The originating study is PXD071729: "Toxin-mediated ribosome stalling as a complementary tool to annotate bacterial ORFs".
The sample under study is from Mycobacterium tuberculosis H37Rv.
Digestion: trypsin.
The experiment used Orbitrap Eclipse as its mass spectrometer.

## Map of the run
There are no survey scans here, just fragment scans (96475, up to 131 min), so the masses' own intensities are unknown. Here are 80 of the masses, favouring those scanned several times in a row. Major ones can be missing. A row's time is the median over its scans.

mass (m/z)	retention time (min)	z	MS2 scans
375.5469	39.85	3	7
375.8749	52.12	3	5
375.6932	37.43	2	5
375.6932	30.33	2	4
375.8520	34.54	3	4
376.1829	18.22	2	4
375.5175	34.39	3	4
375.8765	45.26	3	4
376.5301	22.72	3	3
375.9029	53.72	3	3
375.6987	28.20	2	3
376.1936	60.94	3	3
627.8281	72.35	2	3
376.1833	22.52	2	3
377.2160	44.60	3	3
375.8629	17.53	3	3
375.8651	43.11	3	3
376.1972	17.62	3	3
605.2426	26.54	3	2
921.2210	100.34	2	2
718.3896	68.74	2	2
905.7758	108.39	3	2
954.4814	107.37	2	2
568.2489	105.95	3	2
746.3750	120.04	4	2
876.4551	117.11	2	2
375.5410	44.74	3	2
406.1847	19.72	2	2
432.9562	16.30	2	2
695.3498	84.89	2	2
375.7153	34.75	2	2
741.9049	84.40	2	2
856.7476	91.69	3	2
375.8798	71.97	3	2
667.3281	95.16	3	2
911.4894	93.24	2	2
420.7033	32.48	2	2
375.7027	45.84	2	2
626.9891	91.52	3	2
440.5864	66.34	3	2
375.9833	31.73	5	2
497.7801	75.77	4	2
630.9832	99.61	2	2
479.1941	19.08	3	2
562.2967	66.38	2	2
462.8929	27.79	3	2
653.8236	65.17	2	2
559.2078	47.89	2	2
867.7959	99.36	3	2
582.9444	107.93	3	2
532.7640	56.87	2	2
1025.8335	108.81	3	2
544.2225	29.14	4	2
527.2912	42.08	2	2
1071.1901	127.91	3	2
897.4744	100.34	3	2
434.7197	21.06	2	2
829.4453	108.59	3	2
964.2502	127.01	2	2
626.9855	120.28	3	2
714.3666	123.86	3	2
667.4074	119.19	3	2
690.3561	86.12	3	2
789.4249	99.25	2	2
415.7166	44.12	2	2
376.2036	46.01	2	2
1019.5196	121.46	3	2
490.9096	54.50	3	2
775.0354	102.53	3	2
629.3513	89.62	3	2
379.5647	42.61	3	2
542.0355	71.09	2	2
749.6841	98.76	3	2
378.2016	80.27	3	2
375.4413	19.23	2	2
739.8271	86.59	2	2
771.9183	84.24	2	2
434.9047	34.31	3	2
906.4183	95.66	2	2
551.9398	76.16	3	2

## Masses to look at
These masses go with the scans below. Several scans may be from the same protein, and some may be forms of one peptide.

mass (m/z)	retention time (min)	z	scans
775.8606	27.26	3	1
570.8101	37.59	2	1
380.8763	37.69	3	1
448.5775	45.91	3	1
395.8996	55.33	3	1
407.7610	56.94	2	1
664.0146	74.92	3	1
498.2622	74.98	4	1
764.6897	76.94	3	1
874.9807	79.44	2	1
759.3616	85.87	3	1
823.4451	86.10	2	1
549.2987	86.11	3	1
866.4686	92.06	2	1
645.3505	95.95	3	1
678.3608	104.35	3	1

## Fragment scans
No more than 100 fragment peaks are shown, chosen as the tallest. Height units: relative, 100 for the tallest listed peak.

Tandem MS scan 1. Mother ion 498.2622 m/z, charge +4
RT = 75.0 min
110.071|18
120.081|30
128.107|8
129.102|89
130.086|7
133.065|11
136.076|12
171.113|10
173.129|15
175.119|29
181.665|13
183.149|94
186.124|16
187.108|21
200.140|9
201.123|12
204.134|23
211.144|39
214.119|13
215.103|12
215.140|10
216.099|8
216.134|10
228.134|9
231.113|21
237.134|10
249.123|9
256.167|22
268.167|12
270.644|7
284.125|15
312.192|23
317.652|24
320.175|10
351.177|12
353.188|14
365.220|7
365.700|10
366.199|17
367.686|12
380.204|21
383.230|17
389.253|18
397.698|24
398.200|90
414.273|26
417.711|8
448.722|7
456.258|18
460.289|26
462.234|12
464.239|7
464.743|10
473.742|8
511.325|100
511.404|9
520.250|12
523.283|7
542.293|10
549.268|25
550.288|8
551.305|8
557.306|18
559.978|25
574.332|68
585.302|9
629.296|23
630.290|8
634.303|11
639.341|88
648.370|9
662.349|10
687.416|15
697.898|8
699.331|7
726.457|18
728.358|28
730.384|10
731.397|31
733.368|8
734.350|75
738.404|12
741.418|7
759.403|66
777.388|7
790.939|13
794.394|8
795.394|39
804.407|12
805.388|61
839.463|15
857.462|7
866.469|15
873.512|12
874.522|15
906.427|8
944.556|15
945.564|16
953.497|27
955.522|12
Fragment matches:
- y1, 175.119
- y4, 462.234
- y5, 549.268
- y6, 662.349
- y7, 759.403
- y7 2+, 380.204
- y10 2+, 551.305
- y15 2+, 857.462
- y10-H2O 2+, 542.293
- y13-H2O 2+, 741.418
- b5-H2O, 629.296
- b5-NH3, 630.290
- a2, 249.123
- immonium F, 120.081
Peptide: EFVDRLEDVKPLSSAER [probable]
Source protein: Heat-inducible transcription repressor HrcA (hrcA, P9WMK3)
Another precursor seems to contribute: ARLDYDALNATLR, 3+, precursor 497.94. Ions: y3 389.253, b4 456.258, y4 460.289, y5 574.332, y6 687.416, b6 734.350, b7 805.388

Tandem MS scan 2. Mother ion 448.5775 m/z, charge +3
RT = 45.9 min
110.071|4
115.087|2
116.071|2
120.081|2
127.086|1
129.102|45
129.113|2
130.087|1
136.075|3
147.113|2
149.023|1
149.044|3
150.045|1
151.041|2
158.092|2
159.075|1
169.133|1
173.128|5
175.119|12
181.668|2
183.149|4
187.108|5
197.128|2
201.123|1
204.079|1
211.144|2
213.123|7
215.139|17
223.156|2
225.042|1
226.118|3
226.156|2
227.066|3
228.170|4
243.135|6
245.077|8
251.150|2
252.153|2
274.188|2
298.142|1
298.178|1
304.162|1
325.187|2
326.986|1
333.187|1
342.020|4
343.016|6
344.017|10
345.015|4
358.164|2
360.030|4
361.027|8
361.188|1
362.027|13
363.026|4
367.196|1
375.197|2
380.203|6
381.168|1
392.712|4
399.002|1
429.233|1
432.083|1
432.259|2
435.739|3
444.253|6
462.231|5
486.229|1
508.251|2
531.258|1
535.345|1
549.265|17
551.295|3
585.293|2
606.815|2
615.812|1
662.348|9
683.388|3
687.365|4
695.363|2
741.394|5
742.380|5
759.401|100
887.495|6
Against scan 1, the neutral mass is about 646.31 Da lighter. The peaks in common include that scan's y1, y4, y5, y6, y7, y7 2+ and y10 2+.
Fragment matches:
- y1, 175.119
- y2, 304.162
- y3, 375.197
- y4, 462.231
- y5, 549.265
- y6, 662.348
- y7, 759.401
- y7 2+, 380.203
- y8, 887.495
- y8 2+, 444.253
- y10 2+, 551.295
- y11 2+, 615.812
- b2, 243.135
- b3, 358.164
- y1-NH3, 158.092
- y5-H2O, 531.258
- y7-H2O, 741.394
- y7-NH3, 742.380
- y8-NH3 2+, 435.739
- y11-H2O 2+, 606.815
- a2, 215.139
- int(SA), 159.075
- int(LS-CO), 173.128
- int(PL-CO), 183.149
- int(LS), 201.123
- int(PL), 211.144
- int(KP), 226.156
- int(ED-H2O), 227.066
- int(VK), 228.170
- int(ED), 245.077
- int(PLS), 298.178
- int(PLSSAE), 585.293
- immonium R, 129.113
Peptide: LEDVKPLSSAER [secure]
Source protein: Heat-inducible transcription repressor HrcA (hrcA, P9WMK3)

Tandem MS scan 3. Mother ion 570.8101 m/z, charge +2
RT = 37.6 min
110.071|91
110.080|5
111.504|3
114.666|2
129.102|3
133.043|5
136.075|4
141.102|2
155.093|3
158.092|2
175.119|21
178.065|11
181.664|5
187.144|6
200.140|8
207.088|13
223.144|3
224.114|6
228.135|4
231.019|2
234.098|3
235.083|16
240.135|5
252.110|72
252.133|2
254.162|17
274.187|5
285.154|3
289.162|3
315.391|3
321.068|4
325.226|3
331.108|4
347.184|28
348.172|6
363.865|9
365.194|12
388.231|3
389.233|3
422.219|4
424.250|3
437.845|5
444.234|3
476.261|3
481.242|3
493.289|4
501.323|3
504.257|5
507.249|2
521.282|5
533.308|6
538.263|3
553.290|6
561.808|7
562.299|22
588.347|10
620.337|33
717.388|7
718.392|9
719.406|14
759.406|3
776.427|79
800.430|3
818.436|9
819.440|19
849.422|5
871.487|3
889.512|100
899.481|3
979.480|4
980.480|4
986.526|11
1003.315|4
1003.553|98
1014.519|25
Fragment matches:
- y1, 175.119
- y2, 274.187
- y5, 533.308
- y6, 620.337
- y7, 719.406
- y8, 776.427
- y9, 889.512
- y10, 1003.553
- b2, 252.110
- b3, 365.194
- b4, 422.219
- b5, 521.282
- y1-NH3, 158.092
- y8-NH3, 759.406
- y10-NH3, 986.526
- b2-H2O, 234.098
- b2-NH3, 235.083
- b3-H2O, 347.184
- b5-NH3, 504.257
- b9-H2O, 849.422
- a2, 224.114
- a5, 493.289
- prec-H2O 2+, 561.808
- prec-NH3 2+, 562.299
- int(NL-CO), 200.140
- int(NL), 228.135
- int(NLG), 285.154
- immonium H, 110.071
Peptide: HNLGVSSATVR [secure]
Source protein: Heat-inducible transcription repressor HrcA (hrcA, P9WMK3)
Another precursor seems to contribute: C[Carbamidomethyl]C[Carbamidomethyl]TESLVNR, 2+, precursor 569.75. Ions: y2 289.162, b2 321.068, y3 388.231, y5 588.347, y6 717.388, y7 818.436

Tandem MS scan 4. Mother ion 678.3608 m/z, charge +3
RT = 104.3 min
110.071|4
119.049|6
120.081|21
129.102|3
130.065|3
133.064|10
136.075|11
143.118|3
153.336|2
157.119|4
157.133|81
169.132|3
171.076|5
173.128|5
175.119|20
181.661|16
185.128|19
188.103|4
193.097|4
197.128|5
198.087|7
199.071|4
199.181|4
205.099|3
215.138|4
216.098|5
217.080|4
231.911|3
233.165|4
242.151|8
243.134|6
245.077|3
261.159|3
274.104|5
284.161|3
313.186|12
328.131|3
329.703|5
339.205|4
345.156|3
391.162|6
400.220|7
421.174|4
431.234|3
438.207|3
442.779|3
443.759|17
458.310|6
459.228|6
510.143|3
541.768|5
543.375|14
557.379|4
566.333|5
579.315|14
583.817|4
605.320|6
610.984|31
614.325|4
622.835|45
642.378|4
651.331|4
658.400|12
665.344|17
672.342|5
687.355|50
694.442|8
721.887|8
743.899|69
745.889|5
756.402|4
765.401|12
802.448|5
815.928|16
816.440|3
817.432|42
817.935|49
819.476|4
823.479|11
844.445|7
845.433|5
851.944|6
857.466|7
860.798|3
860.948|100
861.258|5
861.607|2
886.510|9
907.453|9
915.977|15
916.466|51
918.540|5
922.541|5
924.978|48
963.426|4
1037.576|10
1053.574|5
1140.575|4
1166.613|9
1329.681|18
Fragment matches:
- y1, 175.119
- y4, 543.375
- y5, 658.400
- y5 2+, 329.703
- y7, 886.510
- y7 2+, 443.759
- y10 2+, 579.315
- y11 2+, 622.835
- y12 2+, 687.355
- y13 2+, 743.899
- y14 2+, 817.432
- y15 2+, 860.948
- y16 2+, 924.978
- b2, 185.128
- b3, 313.186
- b4, 400.220
- y6-NH3, 756.402
- y11-NH3 2+, 614.325
- y15-H2O 2+, 851.944
- y16-H2O 2+, 915.977
- y16-NH3 2+, 916.466
- a2, 157.133
- int(QS-CO), 188.103
- int(QS-H2O), 198.087
- int(ES-H2O), 199.071
- int(LE-CO), 215.138
- int(QS), 216.098
- int(ES), 217.080
- int(FL-CO), 233.165
- int(LE), 243.134
- int(FL), 261.159
- int(ESG), 274.104
- immonium F, 120.081
- y14 2+ iso1, 817.935
Peptide: AIQSFLESGVDLDDVLRR [secure]
Source protein: Heat-inducible transcription repressor HrcA (hrcA, P9WMK3)
Another precursor seems to contribute: AIGYTSIYEDVEHVALVR, 3+, precursor 679.02. Ions: b3 242.151, y4 458.310, y5 557.379, y7 823.479, y8 922.541, y9 1037.576, y10 1166.613, y11 1329.681

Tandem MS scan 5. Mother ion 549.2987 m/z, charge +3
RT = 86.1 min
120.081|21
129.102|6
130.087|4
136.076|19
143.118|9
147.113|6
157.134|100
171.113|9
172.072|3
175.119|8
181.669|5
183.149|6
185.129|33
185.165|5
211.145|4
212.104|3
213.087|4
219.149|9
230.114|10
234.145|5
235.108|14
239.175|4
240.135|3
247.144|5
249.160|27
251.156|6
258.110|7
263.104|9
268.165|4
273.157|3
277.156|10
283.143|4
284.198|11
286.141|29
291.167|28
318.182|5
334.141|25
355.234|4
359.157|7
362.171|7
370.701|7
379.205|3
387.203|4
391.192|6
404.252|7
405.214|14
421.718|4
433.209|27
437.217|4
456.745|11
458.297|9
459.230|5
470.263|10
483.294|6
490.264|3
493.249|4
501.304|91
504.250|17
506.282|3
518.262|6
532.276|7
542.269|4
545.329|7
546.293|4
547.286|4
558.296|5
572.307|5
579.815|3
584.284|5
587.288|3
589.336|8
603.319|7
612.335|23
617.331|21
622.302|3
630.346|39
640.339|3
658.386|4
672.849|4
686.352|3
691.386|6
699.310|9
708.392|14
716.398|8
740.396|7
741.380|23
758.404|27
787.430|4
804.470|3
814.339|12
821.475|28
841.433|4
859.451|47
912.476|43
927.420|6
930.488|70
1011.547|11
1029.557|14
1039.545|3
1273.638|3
Fragment matches:
- y1, 147.113
- y2, 234.145
- y3, 291.167
- y4, 404.252
- y5, 501.304
- y5 2+, 251.156
- y6, 630.346
- y7, 758.404
- y8, 859.451
- y9, 930.488
- y10, 1029.557
- b2, 185.129
- b3, 284.198
- b4, 355.234
- b5, 470.263
- b6, 617.331
- b7, 716.398
- b8, 787.430
- y1-H2O, 129.102
- y1-NH3, 130.087
- y3-H2O, 273.157
- y5-H2O, 483.294
- y6-H2O, 612.335
- y7-H2O, 740.396
- y7-NH3, 741.380
- y7-H2O 2+, 370.701
- y8-NH3 2+, 421.718
- y9-H2O, 912.476
- y9-H2O 2+, 456.745
- y10-H2O, 1011.547
- y10-H2O 2+, 506.282
- y11-H2O 2+, 579.815
- y12-H2O, 1273.638
- y13-H2O 2+, 672.849
- a2, 157.134
- a6, 589.336
- int(VA-CO), 143.118
- int(VA), 171.113
- int(PI-CO), 183.149
- int(PI), 211.145
- int(TQ-H2O), 212.104
- int(FV-CO), 219.149
- int(TQ), 230.114
- int(DF-CO), 235.108
- int(FV), 247.144
- int(QE), 258.110
- int(DF), 263.104
- int(PIG), 268.165
- int(VAD), 286.141
- int(FVA), 318.182
- int(ADF), 334.141
- int(TQE), 359.157
- int(DFV), 362.171
- int(VADF), 433.209
- immonium F, 120.081
Peptide: AIVADFVATQEPIGSK [secure]
Source protein: Heat-inducible transcription repressor HrcA (hrcA, P9WMK3)
Another precursor seems to contribute: YLLYSPLTK, 2+, precursor 549.32. Ions: b2 277.156, y4 458.297, y5 545.329, b5 640.339, y6 708.392, y7 821.475

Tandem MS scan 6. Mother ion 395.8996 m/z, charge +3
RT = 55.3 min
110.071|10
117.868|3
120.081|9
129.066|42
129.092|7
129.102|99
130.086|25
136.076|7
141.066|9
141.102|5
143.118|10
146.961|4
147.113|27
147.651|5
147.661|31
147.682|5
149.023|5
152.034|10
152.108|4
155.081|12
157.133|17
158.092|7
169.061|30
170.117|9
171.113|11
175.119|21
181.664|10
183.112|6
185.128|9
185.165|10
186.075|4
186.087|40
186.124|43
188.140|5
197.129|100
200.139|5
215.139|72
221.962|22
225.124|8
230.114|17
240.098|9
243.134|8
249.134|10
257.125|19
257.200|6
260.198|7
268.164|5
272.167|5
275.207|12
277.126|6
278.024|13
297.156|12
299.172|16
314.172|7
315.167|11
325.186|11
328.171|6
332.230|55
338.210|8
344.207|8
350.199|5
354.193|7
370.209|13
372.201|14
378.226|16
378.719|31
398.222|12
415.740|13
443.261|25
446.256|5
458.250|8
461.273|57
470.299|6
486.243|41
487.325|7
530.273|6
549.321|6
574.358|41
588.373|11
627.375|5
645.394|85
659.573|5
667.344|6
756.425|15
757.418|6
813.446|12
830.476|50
Fragment matches:
- y1, 147.113
- y2, 275.207
- y3, 332.230
- y4, 461.273
- y5, 574.358
- y6, 645.394
- y8, 830.476
- y8 2+, 415.740
- b2, 243.134
- y1-H2O, 129.102
- y1-NH3, 130.086
- y4-H2O, 443.261
- y7-NH3, 756.425
- y7-H2O 2+, 378.226
- y7-NH3 2+, 378.719
- y8-NH3, 813.446
- b2-H2O, 225.124
- b3-H2O, 338.210
- a2, 215.139
- int(GQA), 257.125
- int(EGK-H2O), 297.156
- int(LGQ), 299.172
- int(ALE), 314.172
- int(EGK), 315.167
- int(LGQA), 370.209
Peptide: EILGQALEGKK [secure]
Source protein: Heat-inducible transcription repressor HrcA (hrcA, P9WMK3)
Another precursor seems to contribute: RGGTNLTQVLK, 3+, precursor 396.24. Ions: y2 260.198, b4 372.201, b5 486.243, y4 487.325, y5 588.373

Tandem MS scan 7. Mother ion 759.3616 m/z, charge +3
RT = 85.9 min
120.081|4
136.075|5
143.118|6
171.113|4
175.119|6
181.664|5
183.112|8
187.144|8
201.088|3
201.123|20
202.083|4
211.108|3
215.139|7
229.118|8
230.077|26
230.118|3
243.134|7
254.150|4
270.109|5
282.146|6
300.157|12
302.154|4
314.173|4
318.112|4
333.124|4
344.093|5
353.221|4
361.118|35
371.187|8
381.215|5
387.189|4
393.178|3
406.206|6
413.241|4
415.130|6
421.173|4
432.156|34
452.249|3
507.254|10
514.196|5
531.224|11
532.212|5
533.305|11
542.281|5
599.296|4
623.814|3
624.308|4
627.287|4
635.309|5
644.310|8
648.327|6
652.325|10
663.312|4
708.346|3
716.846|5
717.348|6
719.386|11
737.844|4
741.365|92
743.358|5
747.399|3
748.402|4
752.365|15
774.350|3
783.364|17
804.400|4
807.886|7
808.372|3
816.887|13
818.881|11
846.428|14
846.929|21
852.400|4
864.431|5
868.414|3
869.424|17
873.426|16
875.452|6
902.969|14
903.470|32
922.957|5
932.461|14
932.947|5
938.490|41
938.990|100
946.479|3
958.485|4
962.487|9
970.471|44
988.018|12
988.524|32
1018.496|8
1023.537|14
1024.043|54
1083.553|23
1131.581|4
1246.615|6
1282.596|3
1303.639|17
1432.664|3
Fragment matches:
- y1, 175.119
- y4, 406.206
- y5, 507.254
- y7, 741.365
- y7 2+, 371.187
- y8, 869.424
- y9, 970.471
- y10, 1083.553
- y10 2+, 542.281
- y11, 1246.615
- y11 2+, 623.814
- y12, 1303.639
- y12 2+, 652.325
- y13 2+, 716.846
- y14 2+, 752.365
- y15 2+, 816.887
- y16 2+, 873.426
- y17 2+, 922.957
- y18 2+, 958.485
- b2, 230.077
- b3, 361.118
- b4, 432.156
- b5, 531.224
- b6, 644.310
- y8-NH3, 852.400
- y14-H2O 2+, 743.358
- y15-H2O 2+, 807.886
- y15-NH3 2+, 808.372
- y16-H2O 2+, 864.431
- b3-NH3, 344.093
- b4-NH3, 415.130
- b5-NH3, 514.196
- b6-NH3, 627.287
- a2, 202.083
- a3, 333.124
- int(AV-CO), 143.118
- int(AV), 171.113
- int(IT-CO), 187.144
- int(EA), 201.088
- int(IT), 215.139
- int(LE), 243.134
- int(MAV), 302.154
- int(LEA), 314.173
- int(DMA), 318.112
- int(AVLE), 413.241
- int(AEGY), 421.173
- immonium Y, 136.075
- y13 2+ iso1, 717.348
Peptide: NDMAVLEAEGYITQPHTSSGR [secure]
Source protein: Heat-inducible transcription repressor HrcA (hrcA, P9WMK3)
Another precursor seems to contribute: EVAVAINRPQSFSGAVDAVTSR, 3+, precursor 758.73. Ions: b2 229.118, b3 300.157, y5 533.305, y7 747.399, y10 962.487

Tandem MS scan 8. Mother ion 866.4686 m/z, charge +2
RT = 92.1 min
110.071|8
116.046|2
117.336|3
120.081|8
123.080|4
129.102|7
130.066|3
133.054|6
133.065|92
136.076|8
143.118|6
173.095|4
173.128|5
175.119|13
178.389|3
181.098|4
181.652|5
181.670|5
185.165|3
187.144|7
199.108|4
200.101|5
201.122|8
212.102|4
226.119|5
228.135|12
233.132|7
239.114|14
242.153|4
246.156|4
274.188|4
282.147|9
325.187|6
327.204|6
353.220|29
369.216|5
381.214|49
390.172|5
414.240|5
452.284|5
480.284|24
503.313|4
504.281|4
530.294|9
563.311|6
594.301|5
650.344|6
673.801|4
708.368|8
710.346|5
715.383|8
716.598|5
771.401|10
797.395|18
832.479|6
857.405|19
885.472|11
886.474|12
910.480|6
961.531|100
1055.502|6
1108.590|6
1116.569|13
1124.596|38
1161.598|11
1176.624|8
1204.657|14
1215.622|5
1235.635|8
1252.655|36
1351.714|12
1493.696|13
Fragment matches:
- y1, 175.119
- y2, 274.188
- y5, 563.311
- y6, 650.344
- y9, 961.531
- y10, 1124.596
- y11, 1252.655
- y12, 1351.714
- b3, 282.147
- b4, 381.214
- b5, 480.284
- b7, 771.401
- y11-NH3, 1235.635
- a4, 353.220
- a5, 452.284
- int(VVQ), 327.204
- immonium Y, 136.076
Peptide: [Gln->pyro-Glu]-QVAVVQYPTLSTSTVR [secure]
Source protein: Heat-inducible transcription repressor HrcA (hrcA, P9WMK3)

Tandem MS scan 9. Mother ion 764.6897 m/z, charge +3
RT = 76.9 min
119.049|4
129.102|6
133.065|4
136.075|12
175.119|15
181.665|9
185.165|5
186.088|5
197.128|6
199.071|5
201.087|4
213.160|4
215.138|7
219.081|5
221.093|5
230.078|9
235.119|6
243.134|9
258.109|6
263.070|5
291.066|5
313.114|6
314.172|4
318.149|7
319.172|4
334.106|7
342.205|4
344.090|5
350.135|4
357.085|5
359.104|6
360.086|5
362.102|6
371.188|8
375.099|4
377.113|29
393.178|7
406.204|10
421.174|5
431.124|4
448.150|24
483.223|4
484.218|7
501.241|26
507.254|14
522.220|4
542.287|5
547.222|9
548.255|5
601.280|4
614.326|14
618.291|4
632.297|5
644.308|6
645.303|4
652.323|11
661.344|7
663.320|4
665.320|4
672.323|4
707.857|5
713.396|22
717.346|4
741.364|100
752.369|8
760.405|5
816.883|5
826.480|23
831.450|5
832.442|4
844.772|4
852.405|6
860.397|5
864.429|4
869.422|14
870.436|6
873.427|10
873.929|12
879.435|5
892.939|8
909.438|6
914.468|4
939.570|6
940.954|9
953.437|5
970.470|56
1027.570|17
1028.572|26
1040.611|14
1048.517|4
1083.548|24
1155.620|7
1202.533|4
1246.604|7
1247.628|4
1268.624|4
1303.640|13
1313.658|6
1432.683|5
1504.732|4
Relative to scan 7, the neutral mass is about 15.98 Da heavier. Recurring here: that scan's y10, y10 2+, y11, y12, y12 2+, y14 2+, y15 2+ and y16 2+. Shifted by that mass: that scan's b3 to 377.113, b4 to 448.150, b5 to 547.222.
Fragment matches:
- y1, 175.119
- y3, 319.172
- y4, 406.204
- y5, 507.254
- y6, 644.308
- y7, 741.364
- y7 2+, 371.188
- y8, 869.422
- y9, 970.470
- y10, 1083.548
- y10 2+, 542.287
- y11, 1246.604
- y12, 1303.640
- y12 2+, 652.323
- y13, 1432.683
- y14 2+, 752.369
- y15 2+, 816.883
- y16 2+, 873.427
- b2, 230.078
- b3, 377.113
- b4, 448.150
- b5, 547.222
- y8-NH3, 852.405
- y9-NH3, 953.437
- y16-H2O 2+, 864.429
- b3-CH4SO, 313.114
- b3-H2O, 359.104
- b3-NH3, 360.086
- b4-NH3, 431.124
- b5-CH4SO, 483.223
- int(VL-CO), 185.165
- int(IT-H2O), 197.128
- int(EA), 201.087
- int(VL), 213.160
- int(IT), 215.138
- int(M[Oxidation]A), 219.081
- int(GY), 221.093
- int(PH), 235.119
- int(LE), 243.134
- int(AEG), 258.109
- int(DM[Oxidation]), 263.070
- int(LEA), 314.172
- int(M[Oxidation]AV), 318.149
- int(DM[Oxidation]A), 334.106
- int(VLE), 342.205
- int(EGY), 350.135
- int(AEGY), 421.174
- immonium Y, 136.075
- y16 2+ iso1, 873.929
Peptide: NDM[Oxidation]AVLEAEGYITQPHTSSGR [secure]
Source protein: Heat-inducible transcription repressor HrcA (hrcA, P9WMK3)

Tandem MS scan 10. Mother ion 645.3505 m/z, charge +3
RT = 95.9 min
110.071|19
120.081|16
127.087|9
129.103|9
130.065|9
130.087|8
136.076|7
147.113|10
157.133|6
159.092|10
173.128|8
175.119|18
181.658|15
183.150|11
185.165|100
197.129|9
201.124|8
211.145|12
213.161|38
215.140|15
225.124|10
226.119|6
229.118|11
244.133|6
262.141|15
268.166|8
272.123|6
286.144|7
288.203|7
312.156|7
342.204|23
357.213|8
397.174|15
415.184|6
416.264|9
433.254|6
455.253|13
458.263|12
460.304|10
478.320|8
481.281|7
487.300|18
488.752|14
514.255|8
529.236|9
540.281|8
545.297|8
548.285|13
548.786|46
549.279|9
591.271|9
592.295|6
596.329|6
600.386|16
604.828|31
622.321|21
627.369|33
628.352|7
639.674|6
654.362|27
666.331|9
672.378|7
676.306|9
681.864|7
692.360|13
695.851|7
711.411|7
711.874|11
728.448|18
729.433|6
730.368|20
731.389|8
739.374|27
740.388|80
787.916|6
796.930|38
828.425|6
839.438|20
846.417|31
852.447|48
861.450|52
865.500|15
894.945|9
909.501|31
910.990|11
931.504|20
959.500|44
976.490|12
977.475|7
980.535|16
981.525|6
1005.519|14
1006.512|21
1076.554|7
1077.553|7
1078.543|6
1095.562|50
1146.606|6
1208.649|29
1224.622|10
Fragment matches:
- y1, 175.119
- y2, 288.203
- y3, 416.264
- y4, 487.300
- y5, 600.386
- y6, 728.448
- y7, 865.500
- y7 2+, 433.254
- y8, 980.535
- y9, 1095.562
- y9 2+, 548.285
- y10, 1208.649
- y10 2+, 604.828
- y11 2+, 654.362
- y12 2+, 711.874
- y13 2+, 740.388
- y14 2+, 796.930
- y15 2+, 861.450
- y16 2+, 910.990
- b2, 213.161
- b3, 342.204
- y6-NH3, 711.411
- y9-H2O, 1077.553
- y9-NH3, 1078.543
- y13-H2O 2+, 731.389
- y14-H2O 2+, 787.916
- y15-H2O 2+, 852.447
- a2, 185.165
- prec-NH3 3+, 639.674
- int(VE-CO), 201.124
- int(VE), 229.118
- int(LGD), 286.144
- int(ELGD), 415.184
- immonium H, 110.071
Peptide: IVELGDVIDDHQLAQLR [secure]
Source protein: Heat-inducible transcription repressor HrcA (hrcA, P9WMK3)
Another precursor seems to contribute: RQEDFIGIHFFSPVDK, 3+, precursor 645.66. Ions: y1 147.113, y2 262.141, y4 458.263, b4 529.236, y5 545.297, b5 676.306, y7 839.438, b7 846.417, b8 959.500, y8 976.490, y10 1146.606

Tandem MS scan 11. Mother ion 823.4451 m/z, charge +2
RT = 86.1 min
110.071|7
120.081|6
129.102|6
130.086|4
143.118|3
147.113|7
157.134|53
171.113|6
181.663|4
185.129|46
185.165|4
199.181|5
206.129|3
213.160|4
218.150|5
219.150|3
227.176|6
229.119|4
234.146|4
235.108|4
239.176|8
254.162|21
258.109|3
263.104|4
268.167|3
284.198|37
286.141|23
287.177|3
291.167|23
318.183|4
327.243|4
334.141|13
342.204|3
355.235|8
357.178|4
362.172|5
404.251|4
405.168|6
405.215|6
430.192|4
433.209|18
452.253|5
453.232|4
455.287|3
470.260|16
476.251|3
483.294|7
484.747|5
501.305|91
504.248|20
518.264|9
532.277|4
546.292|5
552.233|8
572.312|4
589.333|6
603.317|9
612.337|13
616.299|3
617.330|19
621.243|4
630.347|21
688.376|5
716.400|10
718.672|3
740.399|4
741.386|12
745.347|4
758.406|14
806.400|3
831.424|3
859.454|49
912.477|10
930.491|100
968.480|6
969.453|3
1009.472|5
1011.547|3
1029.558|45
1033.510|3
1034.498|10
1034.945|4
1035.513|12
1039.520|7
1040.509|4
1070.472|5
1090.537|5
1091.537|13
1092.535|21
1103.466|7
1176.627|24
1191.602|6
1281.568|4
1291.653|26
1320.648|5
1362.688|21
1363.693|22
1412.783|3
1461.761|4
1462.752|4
The same neutral mass as scan 5, at another charge and at about the same time. Recurring here: scan 5's y3, y4, y5, y6, y7, y8, y9 and y10.
Fragment matches:
- y1, 147.113
- y2, 234.146
- y3, 291.167
- y4, 404.251
- y5, 501.305
- y6, 630.347
- y7, 758.406
- y8, 859.454
- y9, 930.491
- y10, 1029.558
- y11, 1176.627
- y12, 1291.653
- y13, 1362.688
- y14, 1461.761
- b2, 185.129
- b3, 284.198
- b4, 355.235
- b5, 470.260
- b6, 617.330
- b7, 716.400
- y1-H2O, 129.102
- y1-NH3, 130.086
- y5-H2O, 483.294
- y6-H2O, 612.337
- y7-H2O, 740.399
- y7-NH3, 741.386
- y9-H2O, 912.477
- y10-H2O, 1011.547
- b5-H2O, 452.253
- a2, 157.134
- a4, 327.243
- a6, 589.333
- int(VA-CO), 143.118
- int(VA), 171.113
- int(IV-CO), 185.165
- int(IV), 213.160
- int(DF-CO), 235.108
- int(QE), 258.109
- int(DF), 263.104
- int(PIG), 268.167
- int(VAD), 286.141
- int(FVA), 318.183
- int(ADF), 334.141
- int(DFV), 362.172
- int(ATQE), 430.192
- int(VADF), 433.209
- immonium F, 120.081
- y13 iso1, 1363.693
- y14 iso1, 1462.752
Peptide: AIVADFVATQEPIGSK [secure]
Source protein: Heat-inducible transcription repressor HrcA (hrcA, P9WMK3)
Another precursor seems to contribute: MALHYEGWDVEVAHDGQEAIAK, 3+, precursor 823.72. Ions: y2 218.150, b4 453.232, y8 831.424, y9 968.480, y10 1039.520, b9 1103.466

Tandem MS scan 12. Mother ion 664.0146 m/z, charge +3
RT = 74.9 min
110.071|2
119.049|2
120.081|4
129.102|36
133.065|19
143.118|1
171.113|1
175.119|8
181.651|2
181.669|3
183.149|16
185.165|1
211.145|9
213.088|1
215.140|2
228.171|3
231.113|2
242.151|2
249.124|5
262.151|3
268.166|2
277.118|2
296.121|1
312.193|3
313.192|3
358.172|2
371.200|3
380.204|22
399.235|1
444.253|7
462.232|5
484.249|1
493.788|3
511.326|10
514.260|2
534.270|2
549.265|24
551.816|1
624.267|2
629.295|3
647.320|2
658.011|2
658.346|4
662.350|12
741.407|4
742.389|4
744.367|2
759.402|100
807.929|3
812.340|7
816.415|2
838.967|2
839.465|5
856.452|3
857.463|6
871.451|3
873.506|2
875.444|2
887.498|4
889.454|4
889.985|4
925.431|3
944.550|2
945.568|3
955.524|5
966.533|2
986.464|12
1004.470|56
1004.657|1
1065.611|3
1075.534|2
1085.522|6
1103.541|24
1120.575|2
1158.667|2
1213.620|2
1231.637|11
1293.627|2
Same neutral mass as scan 1, at another charge and at about the same time. The peaks in common include scan 1's y1, y4, y5, y6, y7, y7 2+ and y15 2+.
Fragment matches:
- y1, 175.119
- y4, 462.232
- y5, 549.265
- y6, 662.350
- y7, 759.402
- y7 2+, 380.204
- y8, 887.498
- y8 2+, 444.253
- y9 2+, 493.788
- y14 2+, 807.929
- y15 2+, 857.463
- b2, 277.118
- b5, 647.320
- b8, 1004.470
- b9, 1103.541
- b10, 1231.637
- y7-H2O 2+, 371.200
- y13-H2O 2+, 741.407
- b6-H2O, 742.389
- b8-H2O, 986.464
- b9-H2O, 1085.522
- b10-H2O, 1213.620
- a2, 249.124
- prec-H2O 3+, 658.011
- prec-NH3 3+, 658.346
- int(PL-CO), 183.149
- int(PL), 211.145
- int(VK), 228.171
- int(RLE), 399.235
- int(DRLE), 514.260
- immonium F, 120.081
Peptide: EFVDRLEDVKPLSSAER [secure]
Source protein: Heat-inducible transcription repressor HrcA (hrcA, P9WMK3)

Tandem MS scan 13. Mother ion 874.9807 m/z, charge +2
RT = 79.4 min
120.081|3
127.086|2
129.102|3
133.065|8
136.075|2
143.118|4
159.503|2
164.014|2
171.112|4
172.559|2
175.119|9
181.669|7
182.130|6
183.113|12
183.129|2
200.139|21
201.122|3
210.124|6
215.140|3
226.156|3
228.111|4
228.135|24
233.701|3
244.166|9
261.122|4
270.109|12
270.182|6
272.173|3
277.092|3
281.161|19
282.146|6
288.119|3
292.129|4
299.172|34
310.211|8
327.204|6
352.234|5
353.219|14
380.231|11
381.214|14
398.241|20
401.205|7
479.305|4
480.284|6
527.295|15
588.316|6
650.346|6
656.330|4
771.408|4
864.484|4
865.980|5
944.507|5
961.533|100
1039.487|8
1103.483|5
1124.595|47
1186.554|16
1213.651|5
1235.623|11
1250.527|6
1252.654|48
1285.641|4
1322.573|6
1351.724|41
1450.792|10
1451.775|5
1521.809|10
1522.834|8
Against scan 8, the neutral mass is about 17.02 Da heavier. Shared peaks include scan 8's y1, y6, y9, y10, y11 and y12. Shifted by that mass: scan 8's b3 to 299.172, b4 to 398.241.
Fragment matches:
- y1, 175.119
- y6, 650.346
- y8, 864.484
- y9, 961.533
- y10, 1124.595
- y11, 1252.654
- y12, 1351.724
- y13, 1450.792
- b2, 228.135
- b3, 299.172
- b4, 398.241
- y9-NH3, 944.507
- y11-NH3, 1235.623
- b2-H2O, 210.124
- b3-H2O, 281.161
- b3-NH3, 282.146
- b4-H2O, 380.231
- b4-NH3, 381.214
- b5-NH3, 480.284
- b7-NH3, 771.408
- a2, 200.139
- prec-H2O 2+, 865.980
- int(VA-CO), 143.118
- int(VA), 171.112
- int(LS-H2O), 183.113
- int(LS), 201.122
- int(TL), 215.140
- int(YP), 261.122
- int(VAV), 270.182
- int(QY), 292.129
- int(VVQ), 327.204
- immonium Y, 136.075
Peptide: QVAVVQYPTLSTSTVR [secure]
Source protein: Heat-inducible transcription repressor HrcA (hrcA, P9WMK3)
Another precursor seems to contribute: DTALVFGQM[Oxidation]DEPPGTR, 2+, precursor 875.41. Ions: b3 288.119, b4 401.205, y5 527.295, y10 1103.483

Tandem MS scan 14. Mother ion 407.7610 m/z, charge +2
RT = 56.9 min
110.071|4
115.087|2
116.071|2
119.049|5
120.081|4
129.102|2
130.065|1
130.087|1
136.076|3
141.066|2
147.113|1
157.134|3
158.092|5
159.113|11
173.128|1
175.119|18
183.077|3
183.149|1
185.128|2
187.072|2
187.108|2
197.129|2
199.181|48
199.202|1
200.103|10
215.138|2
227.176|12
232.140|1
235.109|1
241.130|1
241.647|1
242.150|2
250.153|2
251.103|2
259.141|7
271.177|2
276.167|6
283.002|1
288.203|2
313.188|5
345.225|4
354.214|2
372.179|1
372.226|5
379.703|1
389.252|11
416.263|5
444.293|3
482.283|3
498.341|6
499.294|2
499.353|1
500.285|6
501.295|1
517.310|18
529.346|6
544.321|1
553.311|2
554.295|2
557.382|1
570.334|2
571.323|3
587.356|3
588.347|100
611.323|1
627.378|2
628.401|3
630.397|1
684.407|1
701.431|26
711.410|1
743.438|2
Fragment matches:
- y1, 175.119
- y2, 276.167
- y3, 389.252
- y4, 517.310
- y5, 588.347
- y6, 701.431
- b2, 227.176
- y1-NH3, 158.092
- y2-NH3, 259.141
- y3-NH3, 372.226
- y4-NH3, 500.285
- y4-H2O 2+, 250.153
- y5-H2O, 570.334
- y5-NH3, 571.323
- y6-NH3, 684.407
- a2, 199.181
- int(LA-CO), 157.134
- int(LA), 185.128
- int(LT-H2O), 197.129
- int(AQ), 200.103
- int(LT), 215.138
- int(QL), 242.150
- int(LAQ), 313.188
Peptide: LLAQLTR [secure]
Source protein: Heat-inducible transcription repressor HrcA (hrcA, P9WMK3)

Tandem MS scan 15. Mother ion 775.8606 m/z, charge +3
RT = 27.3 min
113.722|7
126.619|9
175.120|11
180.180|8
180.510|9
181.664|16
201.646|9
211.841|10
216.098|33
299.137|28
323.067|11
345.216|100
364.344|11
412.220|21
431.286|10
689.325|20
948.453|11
Fragment matches: none made
Peptide: no peptide assigned

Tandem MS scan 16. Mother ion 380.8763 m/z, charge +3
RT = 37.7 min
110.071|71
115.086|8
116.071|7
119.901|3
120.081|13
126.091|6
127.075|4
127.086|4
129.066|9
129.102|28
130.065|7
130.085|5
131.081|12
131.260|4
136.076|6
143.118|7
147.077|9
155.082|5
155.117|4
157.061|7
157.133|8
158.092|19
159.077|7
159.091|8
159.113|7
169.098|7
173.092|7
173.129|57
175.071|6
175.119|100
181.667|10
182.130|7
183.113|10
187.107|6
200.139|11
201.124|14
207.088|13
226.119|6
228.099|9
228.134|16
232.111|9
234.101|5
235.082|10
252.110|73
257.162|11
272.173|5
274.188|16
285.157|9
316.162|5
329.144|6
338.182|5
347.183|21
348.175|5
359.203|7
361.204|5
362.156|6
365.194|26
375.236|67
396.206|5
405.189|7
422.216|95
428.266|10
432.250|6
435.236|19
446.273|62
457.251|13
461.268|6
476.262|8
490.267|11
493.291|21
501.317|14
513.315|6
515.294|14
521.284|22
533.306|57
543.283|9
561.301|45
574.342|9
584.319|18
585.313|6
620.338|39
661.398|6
Same neutral mass as scan 3, at another charge and at about the same time. Recurring here: scan 3's b2, b3, b4, b5, y1, y2, y5 and y6.
Fragment matches:
- y1, 175.119
- y2, 274.188
- y3, 375.236
- y4, 446.273
- y5, 533.306
- y6, 620.338
- b2, 252.110
- b3, 365.194
- b4, 422.216
- b5, 521.284
- b7 2+, 348.175
- y1-NH3, 158.092
- y2-NH3, 257.162
- y4-H2O, 428.266
- y5-H2O, 515.294
- b2-H2O, 234.101
- b2-NH3, 235.082
- b3-H2O, 347.183
- b4-NH3, 405.189
- a5, 493.291
- int(SA-CO), 131.081
- int(SS-CO), 147.077
- int(AT-H2O), 155.082
- int(SS-H2O), 157.061
- int(SA), 159.077
- int(VS-CO), 159.113
- int(VS-H2O), 169.098
- int(AT), 173.092
- int(TV-CO), 173.129
- int(SS), 175.071
- int(TV-H2O), 183.113
- int(VS), 187.107
- int(NL-CO), 200.139
- int(TV), 201.124
- int(NL), 228.134
- int(NLG), 285.157
- immonium H, 110.071
Peptide: HNLGVSSATVR [secure]
Source protein: Heat-inducible transcription repressor HrcA (hrcA, P9WMK3)

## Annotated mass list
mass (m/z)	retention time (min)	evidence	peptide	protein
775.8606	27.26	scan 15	unassigned	-
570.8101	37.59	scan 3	HNLGVSSATVR	hrcA
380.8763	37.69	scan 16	HNLGVSSATVR	hrcA
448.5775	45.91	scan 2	LEDVKPLSSAER	hrcA
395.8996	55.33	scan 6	EILGQALEGKK	hrcA
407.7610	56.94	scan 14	LLAQLTR	hrcA
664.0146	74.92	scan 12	EFVDRLEDVKPLSSAER	hrcA
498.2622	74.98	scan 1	EFVDRLEDVKPLSSAER	hrcA
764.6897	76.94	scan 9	NDM[Oxidation]AVLEAEGYITQPHTSSGR	hrcA
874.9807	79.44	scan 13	QVAVVQYPTLSTSTVR	hrcA
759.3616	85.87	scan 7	NDMAVLEAEGYITQPHTSSGR	hrcA
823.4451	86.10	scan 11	AIVADFVATQEPIGSK	hrcA
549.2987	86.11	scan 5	AIVADFVATQEPIGSK	hrcA
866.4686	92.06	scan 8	[Gln->pyro-Glu]-QVAVVQYPTLSTSTVR	hrcA
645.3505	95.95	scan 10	IVELGDVIDDHQLAQLR	hrcA
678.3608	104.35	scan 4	AIQSFLESGVDLDDVLRR	hrcA

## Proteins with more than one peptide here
- Scans 1, 2, 3, 4, 5, 6, 7, 8, 9, 10, 11, 12, 13, 14 and 16: 10 peptides of Heat-inducible transcription repressor HrcA (hrcA, P9WMK3). These scans cover residues 14-29, 35-66, 75-91, 93-110, 114-136 and 163-190 of its 343 residues.